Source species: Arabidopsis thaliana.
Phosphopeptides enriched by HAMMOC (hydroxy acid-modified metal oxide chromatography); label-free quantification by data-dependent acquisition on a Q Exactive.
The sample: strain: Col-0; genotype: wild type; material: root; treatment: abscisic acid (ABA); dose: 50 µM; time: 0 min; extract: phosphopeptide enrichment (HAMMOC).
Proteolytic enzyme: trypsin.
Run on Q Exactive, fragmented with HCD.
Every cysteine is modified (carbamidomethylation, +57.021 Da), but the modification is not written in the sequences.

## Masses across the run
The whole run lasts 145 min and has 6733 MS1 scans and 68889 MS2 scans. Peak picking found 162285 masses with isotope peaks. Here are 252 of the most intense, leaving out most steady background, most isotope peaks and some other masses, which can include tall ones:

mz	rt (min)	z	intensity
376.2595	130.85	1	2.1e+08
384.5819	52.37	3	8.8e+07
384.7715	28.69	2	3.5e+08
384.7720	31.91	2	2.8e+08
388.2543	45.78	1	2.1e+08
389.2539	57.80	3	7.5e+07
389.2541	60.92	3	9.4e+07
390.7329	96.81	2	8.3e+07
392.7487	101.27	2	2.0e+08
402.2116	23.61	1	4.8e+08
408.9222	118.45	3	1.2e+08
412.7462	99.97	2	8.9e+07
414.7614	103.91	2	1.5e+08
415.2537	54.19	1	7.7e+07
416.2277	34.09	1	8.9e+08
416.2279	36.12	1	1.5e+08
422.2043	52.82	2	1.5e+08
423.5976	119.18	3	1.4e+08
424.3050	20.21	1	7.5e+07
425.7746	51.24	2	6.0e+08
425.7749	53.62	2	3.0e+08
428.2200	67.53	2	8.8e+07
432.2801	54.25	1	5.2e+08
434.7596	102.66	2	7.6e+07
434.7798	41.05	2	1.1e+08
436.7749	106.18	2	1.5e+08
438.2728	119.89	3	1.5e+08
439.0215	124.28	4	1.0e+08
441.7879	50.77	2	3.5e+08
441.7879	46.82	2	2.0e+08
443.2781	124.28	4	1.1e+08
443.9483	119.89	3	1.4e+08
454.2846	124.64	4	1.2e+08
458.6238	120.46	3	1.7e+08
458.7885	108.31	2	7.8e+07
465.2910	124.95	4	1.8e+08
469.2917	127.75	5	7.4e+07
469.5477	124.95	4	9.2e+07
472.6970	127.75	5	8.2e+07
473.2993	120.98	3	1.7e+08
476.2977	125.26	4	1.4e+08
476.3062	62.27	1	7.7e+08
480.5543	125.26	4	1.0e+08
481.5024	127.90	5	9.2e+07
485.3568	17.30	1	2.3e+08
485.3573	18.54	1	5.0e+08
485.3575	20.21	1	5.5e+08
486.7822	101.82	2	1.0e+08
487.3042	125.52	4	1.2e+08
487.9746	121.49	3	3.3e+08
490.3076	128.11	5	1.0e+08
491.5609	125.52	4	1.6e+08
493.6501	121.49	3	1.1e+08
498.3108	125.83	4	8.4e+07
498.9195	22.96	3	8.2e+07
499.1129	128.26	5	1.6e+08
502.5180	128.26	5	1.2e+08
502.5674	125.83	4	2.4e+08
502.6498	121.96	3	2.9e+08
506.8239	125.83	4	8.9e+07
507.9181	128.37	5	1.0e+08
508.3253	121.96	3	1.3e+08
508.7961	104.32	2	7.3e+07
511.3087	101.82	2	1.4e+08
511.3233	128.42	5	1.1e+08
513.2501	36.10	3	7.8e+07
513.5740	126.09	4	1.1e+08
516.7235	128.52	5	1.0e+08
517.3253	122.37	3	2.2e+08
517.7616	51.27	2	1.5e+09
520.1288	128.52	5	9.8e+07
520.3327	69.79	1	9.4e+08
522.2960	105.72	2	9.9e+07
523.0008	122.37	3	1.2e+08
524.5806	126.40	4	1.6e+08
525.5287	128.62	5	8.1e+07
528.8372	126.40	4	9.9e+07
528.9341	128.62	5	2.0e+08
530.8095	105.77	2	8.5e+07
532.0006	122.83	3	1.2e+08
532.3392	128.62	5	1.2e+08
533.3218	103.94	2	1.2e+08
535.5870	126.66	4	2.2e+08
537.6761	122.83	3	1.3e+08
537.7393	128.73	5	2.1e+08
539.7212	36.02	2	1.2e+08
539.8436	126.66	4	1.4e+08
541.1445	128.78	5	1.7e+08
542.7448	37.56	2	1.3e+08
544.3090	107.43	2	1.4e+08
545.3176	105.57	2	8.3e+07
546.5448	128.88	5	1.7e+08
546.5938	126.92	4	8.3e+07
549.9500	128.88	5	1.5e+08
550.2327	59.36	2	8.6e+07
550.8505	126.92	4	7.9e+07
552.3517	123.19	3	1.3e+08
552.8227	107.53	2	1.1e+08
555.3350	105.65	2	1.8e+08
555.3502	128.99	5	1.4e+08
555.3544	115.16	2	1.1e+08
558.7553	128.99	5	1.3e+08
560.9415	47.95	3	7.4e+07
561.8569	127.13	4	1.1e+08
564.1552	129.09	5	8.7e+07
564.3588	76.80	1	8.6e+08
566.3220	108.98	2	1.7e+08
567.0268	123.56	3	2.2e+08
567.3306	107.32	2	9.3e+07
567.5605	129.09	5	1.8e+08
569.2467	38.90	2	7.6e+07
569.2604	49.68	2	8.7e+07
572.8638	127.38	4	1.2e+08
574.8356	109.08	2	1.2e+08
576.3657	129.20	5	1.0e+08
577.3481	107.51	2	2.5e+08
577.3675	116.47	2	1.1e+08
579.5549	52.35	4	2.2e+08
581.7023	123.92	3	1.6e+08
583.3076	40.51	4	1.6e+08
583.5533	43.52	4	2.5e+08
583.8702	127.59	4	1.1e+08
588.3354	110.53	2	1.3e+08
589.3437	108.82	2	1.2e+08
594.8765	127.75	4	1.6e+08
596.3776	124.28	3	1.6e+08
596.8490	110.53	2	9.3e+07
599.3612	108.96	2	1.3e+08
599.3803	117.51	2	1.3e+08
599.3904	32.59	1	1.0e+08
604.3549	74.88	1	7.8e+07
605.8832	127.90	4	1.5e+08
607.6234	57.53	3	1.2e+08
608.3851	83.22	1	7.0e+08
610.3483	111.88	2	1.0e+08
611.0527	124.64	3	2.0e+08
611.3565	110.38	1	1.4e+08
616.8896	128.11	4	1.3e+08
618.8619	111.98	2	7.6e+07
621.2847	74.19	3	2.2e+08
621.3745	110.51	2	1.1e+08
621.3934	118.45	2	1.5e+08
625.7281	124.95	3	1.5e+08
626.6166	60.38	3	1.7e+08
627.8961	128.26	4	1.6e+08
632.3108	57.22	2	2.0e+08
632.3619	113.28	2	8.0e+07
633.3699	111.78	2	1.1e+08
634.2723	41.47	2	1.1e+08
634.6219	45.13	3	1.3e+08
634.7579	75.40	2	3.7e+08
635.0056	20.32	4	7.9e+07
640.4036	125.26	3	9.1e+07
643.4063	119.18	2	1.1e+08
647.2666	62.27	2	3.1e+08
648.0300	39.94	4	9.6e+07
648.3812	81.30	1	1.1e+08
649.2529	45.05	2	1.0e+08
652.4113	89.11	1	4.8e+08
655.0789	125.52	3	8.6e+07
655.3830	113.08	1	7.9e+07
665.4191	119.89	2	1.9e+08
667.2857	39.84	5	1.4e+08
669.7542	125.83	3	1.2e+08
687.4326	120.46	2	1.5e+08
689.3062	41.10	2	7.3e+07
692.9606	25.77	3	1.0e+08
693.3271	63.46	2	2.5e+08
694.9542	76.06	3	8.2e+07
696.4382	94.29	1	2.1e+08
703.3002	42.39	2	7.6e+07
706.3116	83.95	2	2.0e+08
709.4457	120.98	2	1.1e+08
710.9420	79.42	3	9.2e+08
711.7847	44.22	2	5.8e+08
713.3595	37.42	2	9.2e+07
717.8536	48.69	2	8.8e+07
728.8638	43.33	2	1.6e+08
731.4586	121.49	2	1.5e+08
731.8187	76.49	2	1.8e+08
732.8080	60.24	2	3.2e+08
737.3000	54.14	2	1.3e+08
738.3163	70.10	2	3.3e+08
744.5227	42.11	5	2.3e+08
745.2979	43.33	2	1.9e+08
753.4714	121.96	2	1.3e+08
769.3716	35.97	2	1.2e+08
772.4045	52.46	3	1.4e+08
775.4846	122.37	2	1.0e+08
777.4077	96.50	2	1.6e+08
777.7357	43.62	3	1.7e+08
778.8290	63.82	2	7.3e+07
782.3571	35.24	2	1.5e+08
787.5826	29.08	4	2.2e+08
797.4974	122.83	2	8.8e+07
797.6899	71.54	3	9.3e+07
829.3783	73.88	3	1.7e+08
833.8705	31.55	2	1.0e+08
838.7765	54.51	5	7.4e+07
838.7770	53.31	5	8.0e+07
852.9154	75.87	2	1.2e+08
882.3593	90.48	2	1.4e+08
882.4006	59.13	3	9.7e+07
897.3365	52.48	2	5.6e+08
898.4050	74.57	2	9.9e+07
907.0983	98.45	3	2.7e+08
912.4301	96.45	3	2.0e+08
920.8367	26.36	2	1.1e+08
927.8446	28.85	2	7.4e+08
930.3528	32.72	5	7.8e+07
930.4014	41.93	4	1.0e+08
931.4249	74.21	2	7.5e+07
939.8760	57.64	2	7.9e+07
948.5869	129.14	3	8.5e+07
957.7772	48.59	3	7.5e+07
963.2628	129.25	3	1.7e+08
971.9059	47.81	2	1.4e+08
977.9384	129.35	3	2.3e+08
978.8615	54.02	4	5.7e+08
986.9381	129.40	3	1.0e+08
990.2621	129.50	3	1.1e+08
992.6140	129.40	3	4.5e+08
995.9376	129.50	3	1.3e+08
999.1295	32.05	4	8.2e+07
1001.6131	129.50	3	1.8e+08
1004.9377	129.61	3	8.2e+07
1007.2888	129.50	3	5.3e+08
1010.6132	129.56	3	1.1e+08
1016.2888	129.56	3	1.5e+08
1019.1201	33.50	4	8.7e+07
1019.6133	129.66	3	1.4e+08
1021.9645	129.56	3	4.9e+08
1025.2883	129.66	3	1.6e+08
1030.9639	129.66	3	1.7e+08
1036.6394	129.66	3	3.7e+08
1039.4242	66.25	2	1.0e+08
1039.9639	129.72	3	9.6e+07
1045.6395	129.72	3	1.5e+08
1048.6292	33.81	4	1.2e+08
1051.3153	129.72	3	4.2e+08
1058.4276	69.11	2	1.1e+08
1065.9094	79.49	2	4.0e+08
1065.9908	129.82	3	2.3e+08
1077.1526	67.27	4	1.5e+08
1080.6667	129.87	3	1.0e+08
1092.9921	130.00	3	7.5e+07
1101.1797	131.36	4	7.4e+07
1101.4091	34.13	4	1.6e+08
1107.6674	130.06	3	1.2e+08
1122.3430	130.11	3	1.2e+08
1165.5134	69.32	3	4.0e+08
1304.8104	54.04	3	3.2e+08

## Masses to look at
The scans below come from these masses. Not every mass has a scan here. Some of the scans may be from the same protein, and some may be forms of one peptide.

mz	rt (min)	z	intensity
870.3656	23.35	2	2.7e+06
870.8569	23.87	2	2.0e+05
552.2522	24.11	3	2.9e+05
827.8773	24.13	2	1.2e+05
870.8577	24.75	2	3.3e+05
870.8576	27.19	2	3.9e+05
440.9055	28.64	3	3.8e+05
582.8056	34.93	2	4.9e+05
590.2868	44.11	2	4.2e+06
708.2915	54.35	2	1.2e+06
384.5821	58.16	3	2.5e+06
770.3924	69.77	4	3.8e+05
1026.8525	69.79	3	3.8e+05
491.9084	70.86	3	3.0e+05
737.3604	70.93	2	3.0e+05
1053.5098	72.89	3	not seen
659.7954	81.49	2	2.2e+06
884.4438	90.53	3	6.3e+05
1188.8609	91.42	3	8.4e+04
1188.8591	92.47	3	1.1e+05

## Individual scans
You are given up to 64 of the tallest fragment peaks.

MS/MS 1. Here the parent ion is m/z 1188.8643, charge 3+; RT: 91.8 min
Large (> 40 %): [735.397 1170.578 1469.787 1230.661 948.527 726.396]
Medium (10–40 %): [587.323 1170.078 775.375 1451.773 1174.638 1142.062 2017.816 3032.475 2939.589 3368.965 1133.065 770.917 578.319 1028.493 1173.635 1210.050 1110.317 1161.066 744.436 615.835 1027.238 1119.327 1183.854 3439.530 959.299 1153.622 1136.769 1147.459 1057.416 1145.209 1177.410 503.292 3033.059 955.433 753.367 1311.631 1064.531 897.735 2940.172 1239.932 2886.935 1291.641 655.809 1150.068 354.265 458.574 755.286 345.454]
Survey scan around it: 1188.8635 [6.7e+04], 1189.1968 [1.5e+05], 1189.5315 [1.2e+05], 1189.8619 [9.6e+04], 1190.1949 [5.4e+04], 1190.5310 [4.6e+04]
Leading candidate: AAAS(ph)NGDEGSSQAGPGPDSGSGSAPAAGPGAGFAGIQLSR, 40%; AAASNGDEGS(ph)SQAGPGPDSGSGSAPAAGPGAGFAGIQLSR, 20%; AAASNGDEGSS(ph)QAGPGPDSGSGSAPAAGPGAGFAGIQLSR, 15%; AAASNGDEGSSQAGPGPDSGS(ph)GSAPAAGPGAGFAGIQLSR, 5%; anything else, 20%
From: MLO-like protein 1 (MLO1, O49621), if the peptide is right
Peak assignments for the first candidate: 503.292 (y4) | 578.319 (y12-H2O++) | 587.323 (y12++) | 615.835 (y13++) | 726.396 (y16-H2O++) | 735.397 (y16++) | 744.436 (y7) | 770.917 (y17++) | 948.527 (y9) | 1057.416 (b12-H3PO4) | 1064.531 (y24++) | 1161.066 (y27-H2O++) | 1170.078 (y27++) | 1170.578 (y27++ isotope) | 1173.635 (y12) | 1174.638 (y12 isotope) | 1230.661 (y13) | 1451.773 (y16-H2O) | 1469.787 (y16)

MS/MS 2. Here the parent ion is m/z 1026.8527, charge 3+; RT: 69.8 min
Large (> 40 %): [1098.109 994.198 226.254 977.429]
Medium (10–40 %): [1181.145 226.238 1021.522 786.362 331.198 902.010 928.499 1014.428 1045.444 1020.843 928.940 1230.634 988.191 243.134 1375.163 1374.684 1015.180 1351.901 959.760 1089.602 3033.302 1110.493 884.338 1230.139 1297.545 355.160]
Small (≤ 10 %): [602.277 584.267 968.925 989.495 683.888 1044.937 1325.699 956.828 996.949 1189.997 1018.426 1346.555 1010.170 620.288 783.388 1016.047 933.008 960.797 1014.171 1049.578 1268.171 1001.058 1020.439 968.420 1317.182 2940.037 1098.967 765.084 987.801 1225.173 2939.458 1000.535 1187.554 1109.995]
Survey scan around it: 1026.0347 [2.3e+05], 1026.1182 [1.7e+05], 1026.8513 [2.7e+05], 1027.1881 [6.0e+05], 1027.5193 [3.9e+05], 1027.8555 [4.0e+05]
Leading candidate: ISSGTSSPS(ph)PPPTPPSRPPFRPAGIAQPSK, 60%; anything else, 40%
From: Uncharacterized protein F22H5.2 (F22H5.2, Q9FRL7), if the peptide is right
Peak assignments: 331.198 (y3) | 602.277 (b7-H2O) | 620.288 (b7) | 786.362 (b9-H3PO4) | 884.338 (b9) | 902.010 (y17++) | 994.198 (prec-H3PO4+++) | 1001.058 (y19++) | 1020.843 (prec-H2O+++) | 1049.578 (y20++) | 1089.602 (y21-NH3++) | 1098.109 (y21++) | 1181.145 (y23-H3PO4++) | 1230.139 (y23++) | 1230.634 (y23++ isotope) | 1268.171 (y25-H3PO4++) | 1317.182 (y25++) | 1325.699 (b27-H3PO4++) | 1374.684 (b27++)

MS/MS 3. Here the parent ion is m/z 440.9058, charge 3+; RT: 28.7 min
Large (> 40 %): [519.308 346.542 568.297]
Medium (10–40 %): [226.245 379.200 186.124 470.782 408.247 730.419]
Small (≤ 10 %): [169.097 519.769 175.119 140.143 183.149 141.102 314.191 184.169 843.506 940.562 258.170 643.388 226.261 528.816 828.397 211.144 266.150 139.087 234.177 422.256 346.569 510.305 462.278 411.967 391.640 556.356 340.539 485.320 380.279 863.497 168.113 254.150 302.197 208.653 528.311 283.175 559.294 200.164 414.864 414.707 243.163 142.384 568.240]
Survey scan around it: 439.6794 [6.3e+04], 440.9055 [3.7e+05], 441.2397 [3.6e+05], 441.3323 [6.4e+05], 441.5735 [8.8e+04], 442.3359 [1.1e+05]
Leading candidate: GKPPLSSAS(ph)LKR, 95%
From: Probable WRKY transcription factor 7 (WRKY7, Q9STX0)
Peak assignments: 168.113 (b2-H2O) | 169.097 (b2-NH3) | 175.119 (y1) | 183.149 (PL-CO internal) | 186.124 (b2) | 208.653 (y3++) | 211.144 (PL internal) | 243.163 (y4-H3PO4++) | 266.150 (b3-NH3) | 283.175 (b3) | 379.200 (y10+++) | 408.247 (prec-H3PO4+++) | 422.256 (y8-H3PO4++) | 470.782 (y9-H3PO4++) | 485.320 (y4-H3PO4) | 519.308 (y10-H3PO4++) | 519.769 (y9++) | 556.356 (y5-H3PO4) | 559.294 (y10-H2O++) | 568.297 (y10++) | 643.388 (y6-H3PO4) | 730.419 (y7-H3PO4) | 828.397 (y7) | 843.506 (y8-H3PO4) | 940.562 (y9-H3PO4)

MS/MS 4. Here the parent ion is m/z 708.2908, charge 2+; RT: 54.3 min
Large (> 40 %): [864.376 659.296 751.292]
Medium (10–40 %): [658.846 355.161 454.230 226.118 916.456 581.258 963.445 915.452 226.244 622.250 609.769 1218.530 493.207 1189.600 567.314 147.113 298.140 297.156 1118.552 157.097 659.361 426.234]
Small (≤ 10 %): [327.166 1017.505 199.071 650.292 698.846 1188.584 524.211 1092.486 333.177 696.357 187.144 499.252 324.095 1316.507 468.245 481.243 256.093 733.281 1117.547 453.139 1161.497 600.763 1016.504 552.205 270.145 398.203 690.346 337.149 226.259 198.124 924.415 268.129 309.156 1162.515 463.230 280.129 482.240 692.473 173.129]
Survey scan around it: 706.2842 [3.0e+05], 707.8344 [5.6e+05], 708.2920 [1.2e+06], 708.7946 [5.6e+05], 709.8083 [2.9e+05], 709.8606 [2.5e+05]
Leading candidate: VGS(ph)EVLEECGEK, 99%
From: Aspartate--tRNA ligase 1, cytoplasmic (At4g26870, Q8H104)
Peak assignments: 147.113 (y1) | 157.097 (b2) | 226.118 (b3-H3PO4) | 324.095 (b3) | 333.177 (y3) | 355.161 (b4-H3PO4) | 453.139 (b4) | 454.230 (b5-H3PO4) | 493.207 (y4) | 524.211 (a5) | 552.205 (b5) | 567.314 (b6-H3PO4) | 581.258 (y10-H3PO4++) | 609.769 (y11-H3PO4++) | 622.250 (y5) | 696.357 (b7-H3PO4) | 733.281 (y6-H2O) | 751.292 (y6) | 864.376 (y7) | 963.445 (y8) | 1092.486 (y9) | 1218.530 (y11-H3PO4) | 1316.507 (y11)

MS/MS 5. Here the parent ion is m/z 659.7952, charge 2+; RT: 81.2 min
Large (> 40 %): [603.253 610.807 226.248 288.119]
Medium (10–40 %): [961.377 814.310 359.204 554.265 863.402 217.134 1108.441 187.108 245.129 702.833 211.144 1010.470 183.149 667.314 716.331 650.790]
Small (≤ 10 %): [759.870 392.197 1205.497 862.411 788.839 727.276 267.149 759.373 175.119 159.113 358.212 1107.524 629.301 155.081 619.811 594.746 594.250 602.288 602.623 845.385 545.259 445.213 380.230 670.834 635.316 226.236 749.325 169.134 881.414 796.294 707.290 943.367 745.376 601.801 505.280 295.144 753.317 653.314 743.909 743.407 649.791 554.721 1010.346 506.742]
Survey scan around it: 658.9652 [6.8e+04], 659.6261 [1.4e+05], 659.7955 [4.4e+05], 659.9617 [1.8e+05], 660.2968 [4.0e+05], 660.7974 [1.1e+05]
Leading candidate: IPFFSSNS(ph)PSR, 85%; IPFFSS(ph)NSPSR, 15%
From: Uncharacterized protein F22H5.2 (F22H5.2, Q9FRL7)
Peak assignments for the first candidate: 175.119 (y1) | 183.149 (a2) | 211.144 (b2) | 217.134 (PF-CO internal) | 245.129 (PF internal) | 267.149 (FF-CO internal) | 295.144 (FF internal) | 358.212 (b3) | 359.204 (y3) | 392.197 (PFF internal) | 505.280 (b4) | 554.265 (y10-H3PO4++) | 554.721 (y9++) | 594.250 (y10-H2O++) | 594.746 (y10-H2O++ isotope) | 603.253 (y10++) | 610.807 (prec-H3PO4++) | 629.301 (y6-H3PO4) | 650.790 (prec-H2O++) | 716.331 (y7-H3PO4) | 727.276 (y6) | 796.294 (y7-H2O) | 814.310 (y7) | 862.411 (b8-H3PO4) | 863.402 (y8-H3PO4) | 943.367 (b8-NH3) | 961.377 (y8) | 1010.470 (y9-H3PO4) | 1107.524 (y10-H3PO4) | 1108.441 (y9) | 1205.497 (y10)

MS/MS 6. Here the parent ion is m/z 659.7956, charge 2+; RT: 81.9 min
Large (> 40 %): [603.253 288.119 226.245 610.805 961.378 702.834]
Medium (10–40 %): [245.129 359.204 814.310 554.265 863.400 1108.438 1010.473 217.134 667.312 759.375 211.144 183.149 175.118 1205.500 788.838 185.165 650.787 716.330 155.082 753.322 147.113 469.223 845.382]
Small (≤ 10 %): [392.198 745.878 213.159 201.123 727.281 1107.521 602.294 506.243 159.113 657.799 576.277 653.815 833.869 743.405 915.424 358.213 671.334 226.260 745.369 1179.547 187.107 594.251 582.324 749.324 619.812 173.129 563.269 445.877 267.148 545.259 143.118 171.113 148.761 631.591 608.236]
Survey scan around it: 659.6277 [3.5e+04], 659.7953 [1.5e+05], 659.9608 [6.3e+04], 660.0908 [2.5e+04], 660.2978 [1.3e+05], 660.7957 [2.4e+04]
Same precursor as scan 5. The peaks in common include scan 5's y1, y3, y6, y7, y8, y9, y10 and y10++.
Leading candidate: IPFFSSNS(ph)PSR, 85%; IPFFSS(ph)NSPSR, 15%
From: Uncharacterized protein F22H5.2 (F22H5.2, Q9FRL7)
Peak assignments for the first candidate: 175.118 (y1) | 183.149 (a2) | 211.144 (b2) | 217.134 (PF-CO internal) | 245.129 (PF internal) | 358.213 (b3) | 359.204 (y3) | 392.198 (PFF internal) | 554.265 (y10-H3PO4++) | 594.251 (y10-H2O++) | 603.253 (y10++) | 610.805 (prec-H3PO4++) | 650.787 (prec-H2O++) | 716.330 (y7-H3PO4) | 727.281 (y6) | 814.310 (y7) | 863.400 (y8-H3PO4) | 961.378 (y8) | 1010.473 (y9-H3PO4) | 1107.521 (y10-H3PO4) | 1108.438 (y9) | 1205.500 (y10)

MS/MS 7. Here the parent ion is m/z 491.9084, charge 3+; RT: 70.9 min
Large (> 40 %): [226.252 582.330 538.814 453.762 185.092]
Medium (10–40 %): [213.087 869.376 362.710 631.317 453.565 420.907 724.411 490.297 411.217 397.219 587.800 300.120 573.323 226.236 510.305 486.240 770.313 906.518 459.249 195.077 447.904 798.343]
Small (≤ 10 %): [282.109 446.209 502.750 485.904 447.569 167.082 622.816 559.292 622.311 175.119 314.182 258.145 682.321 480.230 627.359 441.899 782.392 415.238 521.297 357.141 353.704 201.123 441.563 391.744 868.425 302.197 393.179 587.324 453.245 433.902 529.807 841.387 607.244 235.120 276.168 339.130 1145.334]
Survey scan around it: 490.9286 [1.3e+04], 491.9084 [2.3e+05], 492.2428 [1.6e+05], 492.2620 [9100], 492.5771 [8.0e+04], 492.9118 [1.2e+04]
Leading candidate: DPSGLLS(ph)PHTITR, 99%
From: Probable cinnamyl alcohol dehydrogenase 1 (CAD1, Q9CAI3)
Peak assignments: 175.119 (y1) | 185.092 (a2) | 195.077 (b2-H2O) | 213.087 (b2) | 235.120 (PH internal) | 258.145 (SGL internal) | 276.168 (y2) | 282.109 (b3-H2O) | 300.120 (b3) | 314.182 (y5++) | 339.130 (b4-H2O) | 353.704 (y6-H2O++) | 357.141 (b4) | 362.710 (y6++) | 397.219 (y7-H3PO4++) | 446.209 (y7++) | 453.245 (HTIT internal) | 453.565 (y12+++) | 453.762 (y8-H3PO4++) | 459.249 (prec-H3PO4+++) | 485.904 (prec-H2O+++) | 486.240 (prec-H2O+++ isotope) | 490.297 (y4) | 502.750 (y8++) | 510.305 (y9-H3PO4++) | 538.814 (y10-H3PO4++) | 559.292 (y9++) | 582.330 (y11-H3PO4++) | 587.800 (y10++) | 622.311 (y11-H2O++) | 622.816 (y11-H2O++ isotope) | 627.359 (y5) | 631.317 (y11++) | 724.411 (y6) | 906.518 (y8-H3PO4)

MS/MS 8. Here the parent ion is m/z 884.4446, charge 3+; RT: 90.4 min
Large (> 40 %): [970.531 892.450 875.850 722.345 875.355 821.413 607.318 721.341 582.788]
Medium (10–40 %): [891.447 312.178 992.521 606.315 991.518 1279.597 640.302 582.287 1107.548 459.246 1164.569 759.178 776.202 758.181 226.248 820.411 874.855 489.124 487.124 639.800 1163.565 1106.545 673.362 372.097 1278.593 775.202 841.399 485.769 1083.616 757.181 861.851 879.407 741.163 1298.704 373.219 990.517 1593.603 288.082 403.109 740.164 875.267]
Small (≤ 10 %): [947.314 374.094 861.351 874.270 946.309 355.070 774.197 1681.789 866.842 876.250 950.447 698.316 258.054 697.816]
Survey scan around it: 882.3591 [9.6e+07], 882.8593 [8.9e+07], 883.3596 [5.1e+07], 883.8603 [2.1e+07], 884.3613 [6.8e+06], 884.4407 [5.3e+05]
Leading candidate: S(ph)RSNVAALAASSSASQLPSLGAATPTR, 70%; SRS(ph)NVAALAASSSASQLPSLGAATPTR, 15%
From: Uncharacterized protein F22H5.2 (F22H5.2, Q9FRL7)
Peak assignments for the first candidate: 373.219 (y3) | 485.769 (y10++) | 673.362 (y7) | 841.399 (b17++) | 879.407 (b8) | 950.447 (b9) | 970.531 (y10) | 1083.616 (y11) | 1298.704 (y13) | 1681.789 (b17)

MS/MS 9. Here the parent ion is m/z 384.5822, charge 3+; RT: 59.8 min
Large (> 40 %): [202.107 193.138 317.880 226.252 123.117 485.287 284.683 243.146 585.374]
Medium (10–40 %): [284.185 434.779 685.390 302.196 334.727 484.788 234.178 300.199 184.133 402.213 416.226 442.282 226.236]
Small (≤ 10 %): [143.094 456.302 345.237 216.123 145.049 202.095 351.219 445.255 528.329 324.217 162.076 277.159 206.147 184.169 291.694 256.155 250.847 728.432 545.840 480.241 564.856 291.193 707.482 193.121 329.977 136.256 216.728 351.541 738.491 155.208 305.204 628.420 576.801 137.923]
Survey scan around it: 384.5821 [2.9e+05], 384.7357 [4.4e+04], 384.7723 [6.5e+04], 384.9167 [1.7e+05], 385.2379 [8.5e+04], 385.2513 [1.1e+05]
Leading candidate: no reliable match

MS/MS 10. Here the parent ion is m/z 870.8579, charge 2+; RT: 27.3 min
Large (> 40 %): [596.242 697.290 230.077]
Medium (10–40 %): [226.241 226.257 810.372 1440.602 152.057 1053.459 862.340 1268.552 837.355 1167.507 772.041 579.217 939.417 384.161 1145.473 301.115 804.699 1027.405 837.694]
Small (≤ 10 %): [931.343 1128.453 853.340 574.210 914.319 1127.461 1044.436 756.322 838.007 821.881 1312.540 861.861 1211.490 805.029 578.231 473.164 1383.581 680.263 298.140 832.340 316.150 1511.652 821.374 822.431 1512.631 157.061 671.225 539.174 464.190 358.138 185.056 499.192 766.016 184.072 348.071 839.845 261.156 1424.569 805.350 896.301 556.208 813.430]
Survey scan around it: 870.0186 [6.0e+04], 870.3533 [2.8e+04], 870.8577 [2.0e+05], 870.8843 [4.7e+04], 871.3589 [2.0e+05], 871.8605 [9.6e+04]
Leading candidate: NN(deam)AGDTNNEITPDHNN, 55%; N(deam)NAGDTNNEITPDHNN, 40%
From: MLO-like protein 1 (MLO1, O49621)
Peak assignments for the first candidate: 230.077 (b2) | 301.115 (b3) | 358.138 (b4) | 384.161 (y3) | 464.190 (PDHN internal) | 473.164 (b5) | 499.192 (y4) | 556.208 (b6-H2O) | 574.210 (b6) | 578.231 (y5-H2O) | 579.217 (y5-NH3) | 596.242 (y5) | 671.225 (b7-NH3) | 680.263 (y6-NH3) | 697.290 (y6) | 756.322 (y14++) | 810.372 (y7) | 861.861 (prec-H2O++) | 862.340 (prec-NH3++) | 914.319 (b9-NH3) | 931.343 (b9) | 939.417 (y8) | 1027.405 (b10-NH3) | 1044.436 (b10) | 1053.459 (y9) | 1127.461 (b11-H2O) | 1128.453 (b11-NH3) | 1145.473 (b11) | 1167.507 (y10) | 1268.552 (y11) | 1383.581 (y12) | 1440.602 (y13) | 1511.652 (y14)

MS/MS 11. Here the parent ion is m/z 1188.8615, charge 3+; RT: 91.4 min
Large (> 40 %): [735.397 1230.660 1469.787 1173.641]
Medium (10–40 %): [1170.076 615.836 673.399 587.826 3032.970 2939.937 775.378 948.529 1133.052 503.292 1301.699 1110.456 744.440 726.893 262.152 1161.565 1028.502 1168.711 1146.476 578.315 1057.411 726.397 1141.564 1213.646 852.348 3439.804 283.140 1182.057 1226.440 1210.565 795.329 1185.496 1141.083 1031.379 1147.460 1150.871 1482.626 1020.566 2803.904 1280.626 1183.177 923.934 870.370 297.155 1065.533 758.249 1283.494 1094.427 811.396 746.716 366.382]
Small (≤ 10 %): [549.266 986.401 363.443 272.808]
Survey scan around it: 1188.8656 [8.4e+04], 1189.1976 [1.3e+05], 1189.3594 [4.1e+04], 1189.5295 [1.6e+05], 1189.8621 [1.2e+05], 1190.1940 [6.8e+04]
Leading candidate: AAAS(ph)NGDEGSSQAGPGPDSGSGSAPAAGPGAGFAGIQLSR, 50%; AAASNGDEGS(ph)SQAGPGPDSGSGSAPAAGPGAGFAGIQLSR, 25%; AAASNGDEGSS(ph)QAGPGPDSGSGSAPAAGPGAGFAGIQLSR, 15%
From: MLO-like protein 1 (MLO1, O49621)
Peak assignments for the first candidate: 262.152 (y2) | 283.140 (b4-H3PO4) | 297.155 (PAAG internal) | 503.292 (y4) | 578.315 (y12-H2O++) | 615.836 (y13++) | 673.399 (y6) | 726.397 (y16-H2O++) | 726.893 (y16-NH3++) | 735.397 (y16++) | 744.440 (y7) | 948.529 (y9) | 1057.411 (b12-H3PO4) | 1133.052 (y26-NH3++) | 1141.564 (y26++) | 1161.565 (y27-NH3++) | 1170.076 (y27++) | 1173.641 (y12) | 1183.177 (prec-NH3+++) | 1213.646 (y13-NH3) | 1226.440 (b13) | 1230.660 (y13) | 1301.699 (y14) | 1469.787 (y16)

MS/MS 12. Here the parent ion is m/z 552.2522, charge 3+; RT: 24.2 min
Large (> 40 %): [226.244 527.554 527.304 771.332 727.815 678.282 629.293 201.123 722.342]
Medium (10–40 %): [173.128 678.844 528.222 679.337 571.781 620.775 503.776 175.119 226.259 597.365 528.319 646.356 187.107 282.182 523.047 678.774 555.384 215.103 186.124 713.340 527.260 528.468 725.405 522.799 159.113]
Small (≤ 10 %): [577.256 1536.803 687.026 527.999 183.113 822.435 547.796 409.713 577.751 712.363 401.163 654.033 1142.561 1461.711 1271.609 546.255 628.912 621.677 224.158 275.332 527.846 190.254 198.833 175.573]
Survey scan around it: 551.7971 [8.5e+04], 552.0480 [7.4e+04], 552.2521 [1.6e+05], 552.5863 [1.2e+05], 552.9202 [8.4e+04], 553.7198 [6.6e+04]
Leading candidate: LSVDSSENQS(ph)PQKR, 95%
From: Transcription initiation factor TFIID subunit 6 (TAF6, Q9MAU3)
Peak assignments: 159.113 (SV-CO internal) | 173.128 (a2) | 175.119 (y1) | 183.113 (b2-H2O) | 187.107 (SV internal) | 201.123 (b2) | 215.103 (VD internal) | 282.182 (b3-H2O) | 528.319 (y4) | 546.255 (prec-H2O+++) | 571.781 (y10-H3PO4++) | 577.256 (y9++) | 620.775 (y10++) | 629.293 (y11-H3PO4++) | 678.282 (y11++) | 722.342 (y13-H3PO4++) | 725.405 (y6-H3PO4) | 727.815 (y12++) | 771.332 (y13++) | 1142.561 (y10-H3PO4)

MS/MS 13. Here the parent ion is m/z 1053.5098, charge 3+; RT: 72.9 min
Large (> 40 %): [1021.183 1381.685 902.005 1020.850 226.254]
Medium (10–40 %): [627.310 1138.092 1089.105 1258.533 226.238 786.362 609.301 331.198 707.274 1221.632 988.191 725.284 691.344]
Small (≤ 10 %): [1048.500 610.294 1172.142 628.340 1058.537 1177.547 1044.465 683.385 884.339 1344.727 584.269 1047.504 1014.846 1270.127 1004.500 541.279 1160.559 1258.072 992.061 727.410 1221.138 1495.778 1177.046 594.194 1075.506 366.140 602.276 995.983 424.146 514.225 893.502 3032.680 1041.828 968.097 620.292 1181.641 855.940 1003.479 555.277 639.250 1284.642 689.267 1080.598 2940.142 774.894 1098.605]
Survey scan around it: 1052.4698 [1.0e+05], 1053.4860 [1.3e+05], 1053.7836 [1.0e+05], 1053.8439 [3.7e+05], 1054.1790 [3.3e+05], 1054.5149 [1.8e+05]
Leading candidate: ISSGTSSPS(ph)PPPT(ph)PPSRPPFRPAGIAQPSK, 60%; anything else, 40%
From: Uncharacterized protein F22H5.2 (F22H5.2, Q9FRL7), if the peptide is right
Peak assignments: 331.198 (y3) | 602.276 (b7-H2O) | 620.292 (b7) | 683.385 (y13++) | 786.362 (b9-H3PO4) | 884.339 (b9) | 902.005 (y17++) | 1020.850 (prec-H3PO4+++) | 1021.183 (prec-H3PO4+++ isotope) | 1047.504 (prec-H2O+++) | 1089.105 (y21-H3PO4++) | 1138.092 (y21++) | 1221.138 (y23-H3PO4++) | 1221.632 (y23-H3PO4++ isotope) | 1258.533 (b13-H3PO4) | 1270.127 (y23++)

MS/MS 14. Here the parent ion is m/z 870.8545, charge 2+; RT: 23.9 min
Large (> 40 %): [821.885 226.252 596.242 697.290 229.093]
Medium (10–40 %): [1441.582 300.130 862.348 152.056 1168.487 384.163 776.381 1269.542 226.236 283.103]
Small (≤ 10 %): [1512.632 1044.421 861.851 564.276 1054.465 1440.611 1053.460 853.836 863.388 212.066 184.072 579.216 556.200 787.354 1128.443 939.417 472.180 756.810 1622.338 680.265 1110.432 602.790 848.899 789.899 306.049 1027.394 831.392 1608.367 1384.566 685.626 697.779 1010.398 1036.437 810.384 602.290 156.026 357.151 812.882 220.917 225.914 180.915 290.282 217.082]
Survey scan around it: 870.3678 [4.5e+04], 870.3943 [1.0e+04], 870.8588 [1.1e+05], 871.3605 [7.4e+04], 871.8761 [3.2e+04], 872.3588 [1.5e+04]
Leading candidate: NNAGDTN(deam)NEITPDHNN, 95%
From: MLO-like protein 1 (MLO1, O49621)
Peak assignments: 212.066 (b2-NH3) | 217.082 (DT internal) | 229.093 (b2) | 283.103 (b3-NH3) | 300.130 (b3) | 357.151 (b4) | 384.163 (y3) | 472.180 (b5) | 556.200 (b6-NH3) | 579.216 (y5-NH3) | 596.242 (y5) | 680.265 (y6-NH3) | 697.290 (y6) | 756.810 (y14++) | 861.851 (prec-H2O++) | 862.348 (prec-NH3++) | 939.417 (y8) | 1027.394 (b10-NH3) | 1036.437 (y9-NH3) | 1044.421 (b10) | 1053.460 (y9) | 1054.465 (y9 isotope) | 1128.443 (b11-NH3) | 1168.487 (y10) | 1269.542 (y11) | 1384.566 (y12) | 1441.582 (y13) | 1512.632 (y14)

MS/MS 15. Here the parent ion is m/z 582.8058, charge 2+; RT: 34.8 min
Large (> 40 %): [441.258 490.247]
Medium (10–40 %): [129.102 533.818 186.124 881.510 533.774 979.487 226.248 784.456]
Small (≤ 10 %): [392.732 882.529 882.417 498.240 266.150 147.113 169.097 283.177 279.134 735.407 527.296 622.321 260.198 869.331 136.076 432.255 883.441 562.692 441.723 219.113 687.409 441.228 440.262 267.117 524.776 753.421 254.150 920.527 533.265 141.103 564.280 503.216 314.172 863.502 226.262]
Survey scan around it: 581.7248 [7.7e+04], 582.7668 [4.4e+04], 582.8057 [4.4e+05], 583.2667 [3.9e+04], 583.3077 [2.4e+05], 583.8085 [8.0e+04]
Relative to scan 3, the neutral mass is about 156.10 Da lighter. Recurring here: scan 3's b2 and b3. Moved by the same mass, divided by the ion's charge: that scan's y9++ to 441.723 (y8++ here), y10++ to 490.247 (y9++ here).
Leading candidate: GKPPLSSAS(ph)LK, 65%; GKPPLS(ph)SASLK, 15%; GKPPLSS(ph)ASLK, 15%
From: Probable WRKY transcription factor 7 (WRKY7, Q9STX0)
Peak assignments for the first candidate: 129.102 (y1-H2O) | 147.113 (y1) | 169.097 (b2-NH3) | 186.124 (b2) | 260.198 (y2) | 266.150 (b3-NH3) | 283.177 (b3) | 392.732 (y8-H3PO4++) | 441.258 (y9-H3PO4++) | 441.723 (y8++) | 490.247 (y9++) | 533.818 (prec-H3PO4++) | 687.409 (y7-H3PO4) | 784.456 (y8-H3PO4) | 881.510 (y9-H3PO4) | 920.527 (b10-H3PO4) | 979.487 (y9)

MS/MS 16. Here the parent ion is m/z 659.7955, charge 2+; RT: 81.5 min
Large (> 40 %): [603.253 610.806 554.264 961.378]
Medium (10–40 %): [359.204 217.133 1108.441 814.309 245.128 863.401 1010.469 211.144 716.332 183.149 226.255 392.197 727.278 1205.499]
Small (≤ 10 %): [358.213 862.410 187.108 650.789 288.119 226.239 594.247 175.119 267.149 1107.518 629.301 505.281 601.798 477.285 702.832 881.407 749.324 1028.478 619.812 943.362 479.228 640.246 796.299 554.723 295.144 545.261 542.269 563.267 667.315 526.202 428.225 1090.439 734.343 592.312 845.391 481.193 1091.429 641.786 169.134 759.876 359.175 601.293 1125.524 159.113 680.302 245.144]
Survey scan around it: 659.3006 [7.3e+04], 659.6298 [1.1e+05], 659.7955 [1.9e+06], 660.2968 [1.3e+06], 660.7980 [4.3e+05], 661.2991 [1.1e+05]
The same precursor as scan 6 and at about the same time. Recurring here: that scan's y1, y3, y6, y7, y8, y9, y10 and y10++.
Leading candidate: IPFFSSNS(ph)PSR, 99%
From: Uncharacterized protein F22H5.2 (F22H5.2, Q9FRL7)
Peak assignments: 175.119 (y1) | 183.149 (a2) | 211.144 (b2) | 217.133 (PF-CO internal) | 245.128 (PF internal) | 267.149 (FF-CO internal) | 295.144 (FF internal) | 358.213 (b3) | 359.204 (y3) | 392.197 (PFF internal) | 428.225 (y4-H3PO4) | 477.285 (a4) | 479.228 (PFFS internal) | 481.193 (y8++) | 505.281 (b4) | 526.202 (y4) | 542.269 (y5-H3PO4) | 554.264 (y10-H3PO4++) | 554.723 (y9++) | 592.312 (b5) | 594.247 (y10-H2O++) | 603.253 (y10++) | 610.806 (prec-H3PO4++) | 629.301 (y6-H3PO4) | 640.246 (y5) | 650.789 (prec-H2O++) | 680.302 (PFFSSN internal) | 716.332 (y7-H3PO4) | 727.278 (y6) | 796.299 (y7-H2O) | 814.309 (y7) | 862.410 (b8-H3PO4) | 863.401 (y8-H3PO4) | 943.362 (b8-NH3) | 961.378 (y8) | 1010.469 (y9-H3PO4) | 1090.439 (y9-H2O) | 1091.429 (y9-NH3) | 1107.518 (y10-H3PO4) | 1108.441 (y9) | 1205.499 (y10)

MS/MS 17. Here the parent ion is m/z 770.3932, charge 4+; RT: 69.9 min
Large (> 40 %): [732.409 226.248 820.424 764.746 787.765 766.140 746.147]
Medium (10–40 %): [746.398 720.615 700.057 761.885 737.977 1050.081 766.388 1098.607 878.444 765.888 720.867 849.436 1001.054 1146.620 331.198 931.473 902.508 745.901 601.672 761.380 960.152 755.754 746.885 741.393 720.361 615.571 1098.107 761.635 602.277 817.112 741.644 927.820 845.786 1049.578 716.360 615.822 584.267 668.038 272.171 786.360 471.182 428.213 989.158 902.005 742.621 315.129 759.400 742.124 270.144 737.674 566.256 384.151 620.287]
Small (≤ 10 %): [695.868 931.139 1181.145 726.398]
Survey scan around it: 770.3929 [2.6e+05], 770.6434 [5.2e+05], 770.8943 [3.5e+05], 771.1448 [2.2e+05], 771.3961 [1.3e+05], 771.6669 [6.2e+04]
Leading candidate: ISSGTSSPS(ph)PPPTPPSRPPFRPAGIAQPSK, 85%; anything else, 15%
From: Uncharacterized protein F22H5.2 (F22H5.2, Q9FRL7)
Peak assignments: 270.144 (b3-H2O) | 331.198 (y3) | 428.213 (b5-H2O) | 601.672 (y17+++) | 602.277 (b7-H2O) | 620.287 (b7) | 700.057 (y20+++) | 720.361 (y28++++) | 720.615 (y28++++ isotope) | 720.867 (y28++++ 2nd isotope) | 732.409 (y21+++) | 742.124 (y29++++) | 745.901 (prec-H3PO4++++) | 746.147 (prec-H3PO4++++ isotope) | 746.398 (prec-H3PO4++++ 2nd isotope) | 765.888 (prec-H2O++++) | 766.140 (prec-NH3++++) | 766.388 (prec-NH3++++ isotope) | 786.360 (b9-H3PO4) | 820.424 (y23+++) | 849.436 (y24+++) | 878.444 (y25+++) | 902.005 (y17++) | 902.508 (y17++ isotope) | 931.139 (y27+++) | 931.473 (y27+++ isotope) | 960.152 (y28+++) | 989.158 (y29+++) | 1001.054 (y19++) | 1049.578 (y20++) | 1050.081 (y20++ isotope) | 1098.107 (y21++) | 1098.607 (y21++ isotope) | 1181.145 (y23-H3PO4++)

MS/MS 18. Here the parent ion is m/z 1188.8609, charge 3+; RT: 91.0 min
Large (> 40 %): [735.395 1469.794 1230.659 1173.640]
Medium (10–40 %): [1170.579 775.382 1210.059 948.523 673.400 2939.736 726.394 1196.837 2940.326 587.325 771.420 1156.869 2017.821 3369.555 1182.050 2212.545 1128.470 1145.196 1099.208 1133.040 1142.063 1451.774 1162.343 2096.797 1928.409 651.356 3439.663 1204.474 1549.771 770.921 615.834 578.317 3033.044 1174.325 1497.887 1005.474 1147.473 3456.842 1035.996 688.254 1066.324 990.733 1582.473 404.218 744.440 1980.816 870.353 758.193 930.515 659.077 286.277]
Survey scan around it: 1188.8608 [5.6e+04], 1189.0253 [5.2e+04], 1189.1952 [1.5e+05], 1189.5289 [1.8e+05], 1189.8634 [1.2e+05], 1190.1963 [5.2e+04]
Leading candidate: AAAS(ph)NGDEGSSQAGPGPDSGSGSAPAAGPGAGFAGIQLSR, 20%; AAASNGDEGSSQAGPGPDSGS(ph)GSAPAAGPGAGFAGIQLSR, 10%; AAASNGDEGSSQAGPGPDS(ph)GSGSAPAAGPGAGFAGIQLSR, 10%; AAASNGDEGS(ph)SQAGPGPDSGSGSAPAAGPGAGFAGIQLSR, 10%; anything else, 50%
From: MLO-like protein 1 (MLO1, O49621), if the peptide is right
Peak assignments for the first candidate: 578.317 (y12-H2O++) | 587.325 (y12++) | 615.834 (y13++) | 651.356 (y14++) | 673.400 (y6) | 726.394 (y16-H2O++) | 735.395 (y16++) | 744.440 (y7) | 770.921 (y17++) | 771.420 (y17++ isotope) | 930.515 (y9-H2O) | 948.523 (y9) | 1128.470 (b13-H3PO4) | 1133.040 (y26-NH3++) | 1173.640 (y12) | 1230.659 (y13) | 1451.774 (y16-H2O) | 1469.794 (y16)

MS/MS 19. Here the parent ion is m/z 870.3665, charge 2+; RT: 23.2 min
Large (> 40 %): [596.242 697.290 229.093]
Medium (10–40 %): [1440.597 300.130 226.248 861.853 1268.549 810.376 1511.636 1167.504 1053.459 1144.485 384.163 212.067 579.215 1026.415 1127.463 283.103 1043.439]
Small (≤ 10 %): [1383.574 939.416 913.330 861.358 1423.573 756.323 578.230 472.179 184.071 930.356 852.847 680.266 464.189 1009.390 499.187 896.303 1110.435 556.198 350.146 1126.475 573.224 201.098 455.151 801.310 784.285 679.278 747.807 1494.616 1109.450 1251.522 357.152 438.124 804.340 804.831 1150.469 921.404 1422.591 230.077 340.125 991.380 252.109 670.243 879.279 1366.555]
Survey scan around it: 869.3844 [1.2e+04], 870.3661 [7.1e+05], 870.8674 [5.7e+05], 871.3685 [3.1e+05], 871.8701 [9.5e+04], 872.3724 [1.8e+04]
Against scan 14, this peptide measures about 0.98 Da lighter. Shared peaks include that scan's b3, b4, b5, y3, y5, y6, y8 and y9. Shifted by that mass: that scan's b10 to 1043.439, y10 to 1167.504, y11 to 1268.549, y12 to 1383.574, y13 to 1440.597.
Leading candidate: NNAGDTNNEITPDHNN, 99%
From: MLO-like protein 1 (MLO1, O49621)
Peak assignments: 201.098 (a2) | 212.067 (b2-NH3) | 229.093 (b2) | 230.077 (y2-NH3) | 252.109 (HN internal) | 283.103 (b3-NH3) | 300.130 (b3) | 340.125 (b4-NH3) | 350.146 (PDH internal) | 357.152 (b4) | 384.163 (y3) | 455.151 (b5-NH3) | 464.189 (PDHN internal) | 472.179 (b5) | 499.187 (y4) | 556.198 (b6-NH3) | 573.224 (b6) | 578.230 (y5-H2O) | 579.215 (y5-NH3) | 596.242 (y5) | 670.243 (b7-NH3) | 679.278 (y6-H2O) | 680.266 (y6-NH3) | 697.290 (y6) | 747.807 (y14-NH3++) | 756.323 (y14++) | 784.285 (b8-NH3) | 801.310 (b8) | 804.340 (b15++) | 804.831 (y15-NH3++) | 810.376 (y7) | 861.358 (prec-H2O++) | 861.853 (prec-NH3++) | 913.330 (b9-NH3) | 921.404 (y8-H2O) | 930.356 (b9) | 939.416 (y8) | 1026.415 (b10-NH3) | 1043.439 (b10) | 1053.459 (y9) | 1126.475 (b11-H2O) | 1127.463 (b11-NH3) | 1144.485 (b11) | 1150.469 (y10-NH3) | 1167.504 (y10) | 1251.522 (y11-NH3) | 1268.549 (y11) | 1366.555 (y12-NH3) | 1383.574 (y12) | 1422.591 (y13-H2O) | 1423.573 (y13-NH3) | 1440.597 (y13) | 1494.616 (y14-NH3) | 1511.636 (y14)

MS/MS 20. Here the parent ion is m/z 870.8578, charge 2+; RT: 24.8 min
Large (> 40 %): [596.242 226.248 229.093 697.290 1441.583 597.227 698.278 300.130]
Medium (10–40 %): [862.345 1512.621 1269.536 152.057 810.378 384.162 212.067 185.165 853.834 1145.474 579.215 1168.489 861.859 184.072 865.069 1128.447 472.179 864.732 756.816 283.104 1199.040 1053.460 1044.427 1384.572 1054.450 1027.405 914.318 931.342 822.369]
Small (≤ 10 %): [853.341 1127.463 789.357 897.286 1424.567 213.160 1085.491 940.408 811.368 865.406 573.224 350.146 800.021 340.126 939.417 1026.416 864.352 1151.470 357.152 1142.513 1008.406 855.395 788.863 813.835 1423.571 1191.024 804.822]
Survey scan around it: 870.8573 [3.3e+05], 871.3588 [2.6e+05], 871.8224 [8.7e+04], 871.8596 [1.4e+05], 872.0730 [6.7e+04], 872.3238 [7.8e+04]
The same precursor as scan 14. Recurring here: scan 14's y8, y9, y10, y11, y12, y13, y14 and y14++.
Leading candidate: NNAGDTN(deam)NEITPDHNN, 85%; NNAGDTNN(deam)EITPDHNN, 15%
From: MLO-like protein 1 (MLO1, O49621)
Peak assignments for the first candidate: 212.067 (b2-NH3) | 229.093 (b2) | 283.104 (b3-NH3) | 300.130 (b3) | 340.126 (b4-NH3) | 350.146 (PDH internal) | 357.152 (b4) | 384.162 (y3) | 472.179 (b5) | 573.224 (b6) | 579.215 (y5-NH3) | 596.242 (y5) | 697.290 (y6) | 756.816 (y14++) | 810.378 (y7) | 813.835 (y15++) | 861.859 (prec-H2O++) | 862.345 (prec-NH3++) | 914.318 (b9-NH3) | 931.342 (b9) | 939.417 (y8) | 1026.416 (b10-H2O) | 1027.405 (b10-NH3) | 1044.427 (b10) | 1053.460 (y9) | 1127.463 (b11-H2O) | 1128.447 (b11-NH3) | 1145.474 (b11) | 1151.470 (y10-NH3) | 1168.489 (y10) | 1269.536 (y11) | 1384.572 (y12) | 1423.571 (y13-H2O) | 1424.567 (y13-NH3) | 1441.583 (y13) | 1512.621 (y14)

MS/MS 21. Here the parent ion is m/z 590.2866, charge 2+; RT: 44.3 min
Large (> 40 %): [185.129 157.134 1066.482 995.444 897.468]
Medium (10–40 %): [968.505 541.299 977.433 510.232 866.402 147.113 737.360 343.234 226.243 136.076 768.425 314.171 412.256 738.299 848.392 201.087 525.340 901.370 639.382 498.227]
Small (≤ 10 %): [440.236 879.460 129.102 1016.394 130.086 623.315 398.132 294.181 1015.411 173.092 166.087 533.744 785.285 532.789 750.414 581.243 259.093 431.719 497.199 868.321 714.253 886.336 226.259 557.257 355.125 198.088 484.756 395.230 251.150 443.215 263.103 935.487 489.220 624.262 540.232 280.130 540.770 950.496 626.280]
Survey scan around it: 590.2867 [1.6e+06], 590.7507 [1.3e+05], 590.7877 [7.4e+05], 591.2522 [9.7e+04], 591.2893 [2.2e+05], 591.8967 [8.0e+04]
Leading candidate: IAEENIS(ph)PVK, 99%
From: Uncharacterized protein F22H5.2 (F22H5.2, Q9FRL7)
Peak assignments: 129.102 (y1-H2O) | 130.086 (y1-NH3) | 147.113 (y1) | 157.134 (a2) | 173.092 (AE-CO internal) | 185.129 (b2) | 201.087 (AE internal) | 259.093 (EE internal) | 314.171 (b3) | 343.234 (y3) | 412.256 (y4-H3PO4) | 443.215 (b4) | 484.756 (y9-H3PO4++) | 489.220 (y8-H2O++) | 498.227 (y8++) | 510.232 (y4) | 525.340 (y5-H3PO4) | 533.744 (y9++) | 540.232 (b5-NH3) | 541.299 (prec-H3PO4++) | 557.257 (b5) | 623.315 (y5) | 639.382 (y6-H3PO4) | 737.360 (y6) | 768.425 (y7-H3PO4) | 848.392 (y7-H2O) | 866.402 (y7) | 897.468 (y8-H3PO4) | 935.487 (b9-H3PO4) | 968.505 (y9-H3PO4) | 977.433 (y8-H2O) | 995.444 (y8) | 1066.482 (y9)

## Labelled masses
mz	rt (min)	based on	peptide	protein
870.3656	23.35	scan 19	NNAGDTNNEITPDHNN	MLO1
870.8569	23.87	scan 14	NNAGDTN(deam)NEITPDHNN	MLO1
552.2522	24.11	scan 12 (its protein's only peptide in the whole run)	LSVDSSENQS(ph)PQKR	TAF6 (rests on one peptide)
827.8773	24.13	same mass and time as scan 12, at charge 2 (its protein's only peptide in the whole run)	LSVDSSENQS(ph)PQKR	TAF6 (rests on one peptide)
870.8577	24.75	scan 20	NNAGDTN(deam)NEITPDHNN (site uncertain)	MLO1
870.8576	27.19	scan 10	NN(deam)AGDTNNEITPDHNN (site uncertain)	MLO1
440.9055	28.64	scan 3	GKPPLSSAS(ph)LKR	WRKY7
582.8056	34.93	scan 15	GKPPLSSAS(ph)LK (site uncertain)	WRKY7
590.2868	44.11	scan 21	IAEENIS(ph)PVK	F22H5.2
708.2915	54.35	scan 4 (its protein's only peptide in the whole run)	VGS(ph)EVLEECGEK	At4g26870 (rests on one peptide)
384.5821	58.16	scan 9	unlabelled	-
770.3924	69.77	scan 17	ISSGTSSPS(ph)PPPTPPSRPPFRPAGIAQPSK	F22H5.2
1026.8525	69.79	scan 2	ISSGTSSPS(ph)PPPTPPSRPPFRPAGIAQPSK (uncertain)	F22H5.2, if the peptide is right
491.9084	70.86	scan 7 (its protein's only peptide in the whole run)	DPSGLLS(ph)PHTITR	CAD1 (rests on one peptide)
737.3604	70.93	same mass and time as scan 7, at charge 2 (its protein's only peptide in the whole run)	DPSGLLS(ph)PHTITR	CAD1 (rests on one peptide)
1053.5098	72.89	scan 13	ISSGTSSPS(ph)PPPT(ph)PPSRPPFRPAGIAQPSK (uncertain)	F22H5.2, if the peptide is right
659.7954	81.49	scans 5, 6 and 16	IPFFSSNS(ph)PSR	F22H5.2
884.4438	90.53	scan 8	S(ph)RSNVAALAASSSASQLPSLGAATPTR (site uncertain)	F22H5.2
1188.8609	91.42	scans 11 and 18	AAAS(ph)NGDEGSSQAGPGPDSGSGSAPAAGPGAGFAGIQLSR (site uncertain)	MLO1
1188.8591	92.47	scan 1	AAAS(ph)NGDEGSSQAGPGPDSGSGSAPAAGPGAGFAGIQLSR (only a guess)	MLO1, if the peptide is right

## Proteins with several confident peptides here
- Scans 3 and 15: 2 peptides of Probable WRKY transcription factor 7 (WRKY7, Q9STX0). These scans cover residues 232-243 of its 353 residues.
- Scans 5, 6, 8, 16, 17 and 21: 4 peptides of Uncharacterized protein F22H5.2 (F22H5.2, Q9FRL7). These scans cover residues 8-48, 62-88 and 127-136 of its 593 residues. Scans 2 and 13 may belong here too.
- Scans 10, 11, 14, 19 and 20: 2 peptides of MLO-like protein 1 (MLO1, O49621). These scans cover residues 468-507 and 511-526 of its 526 residues. Scans 1 and 18 may belong here too.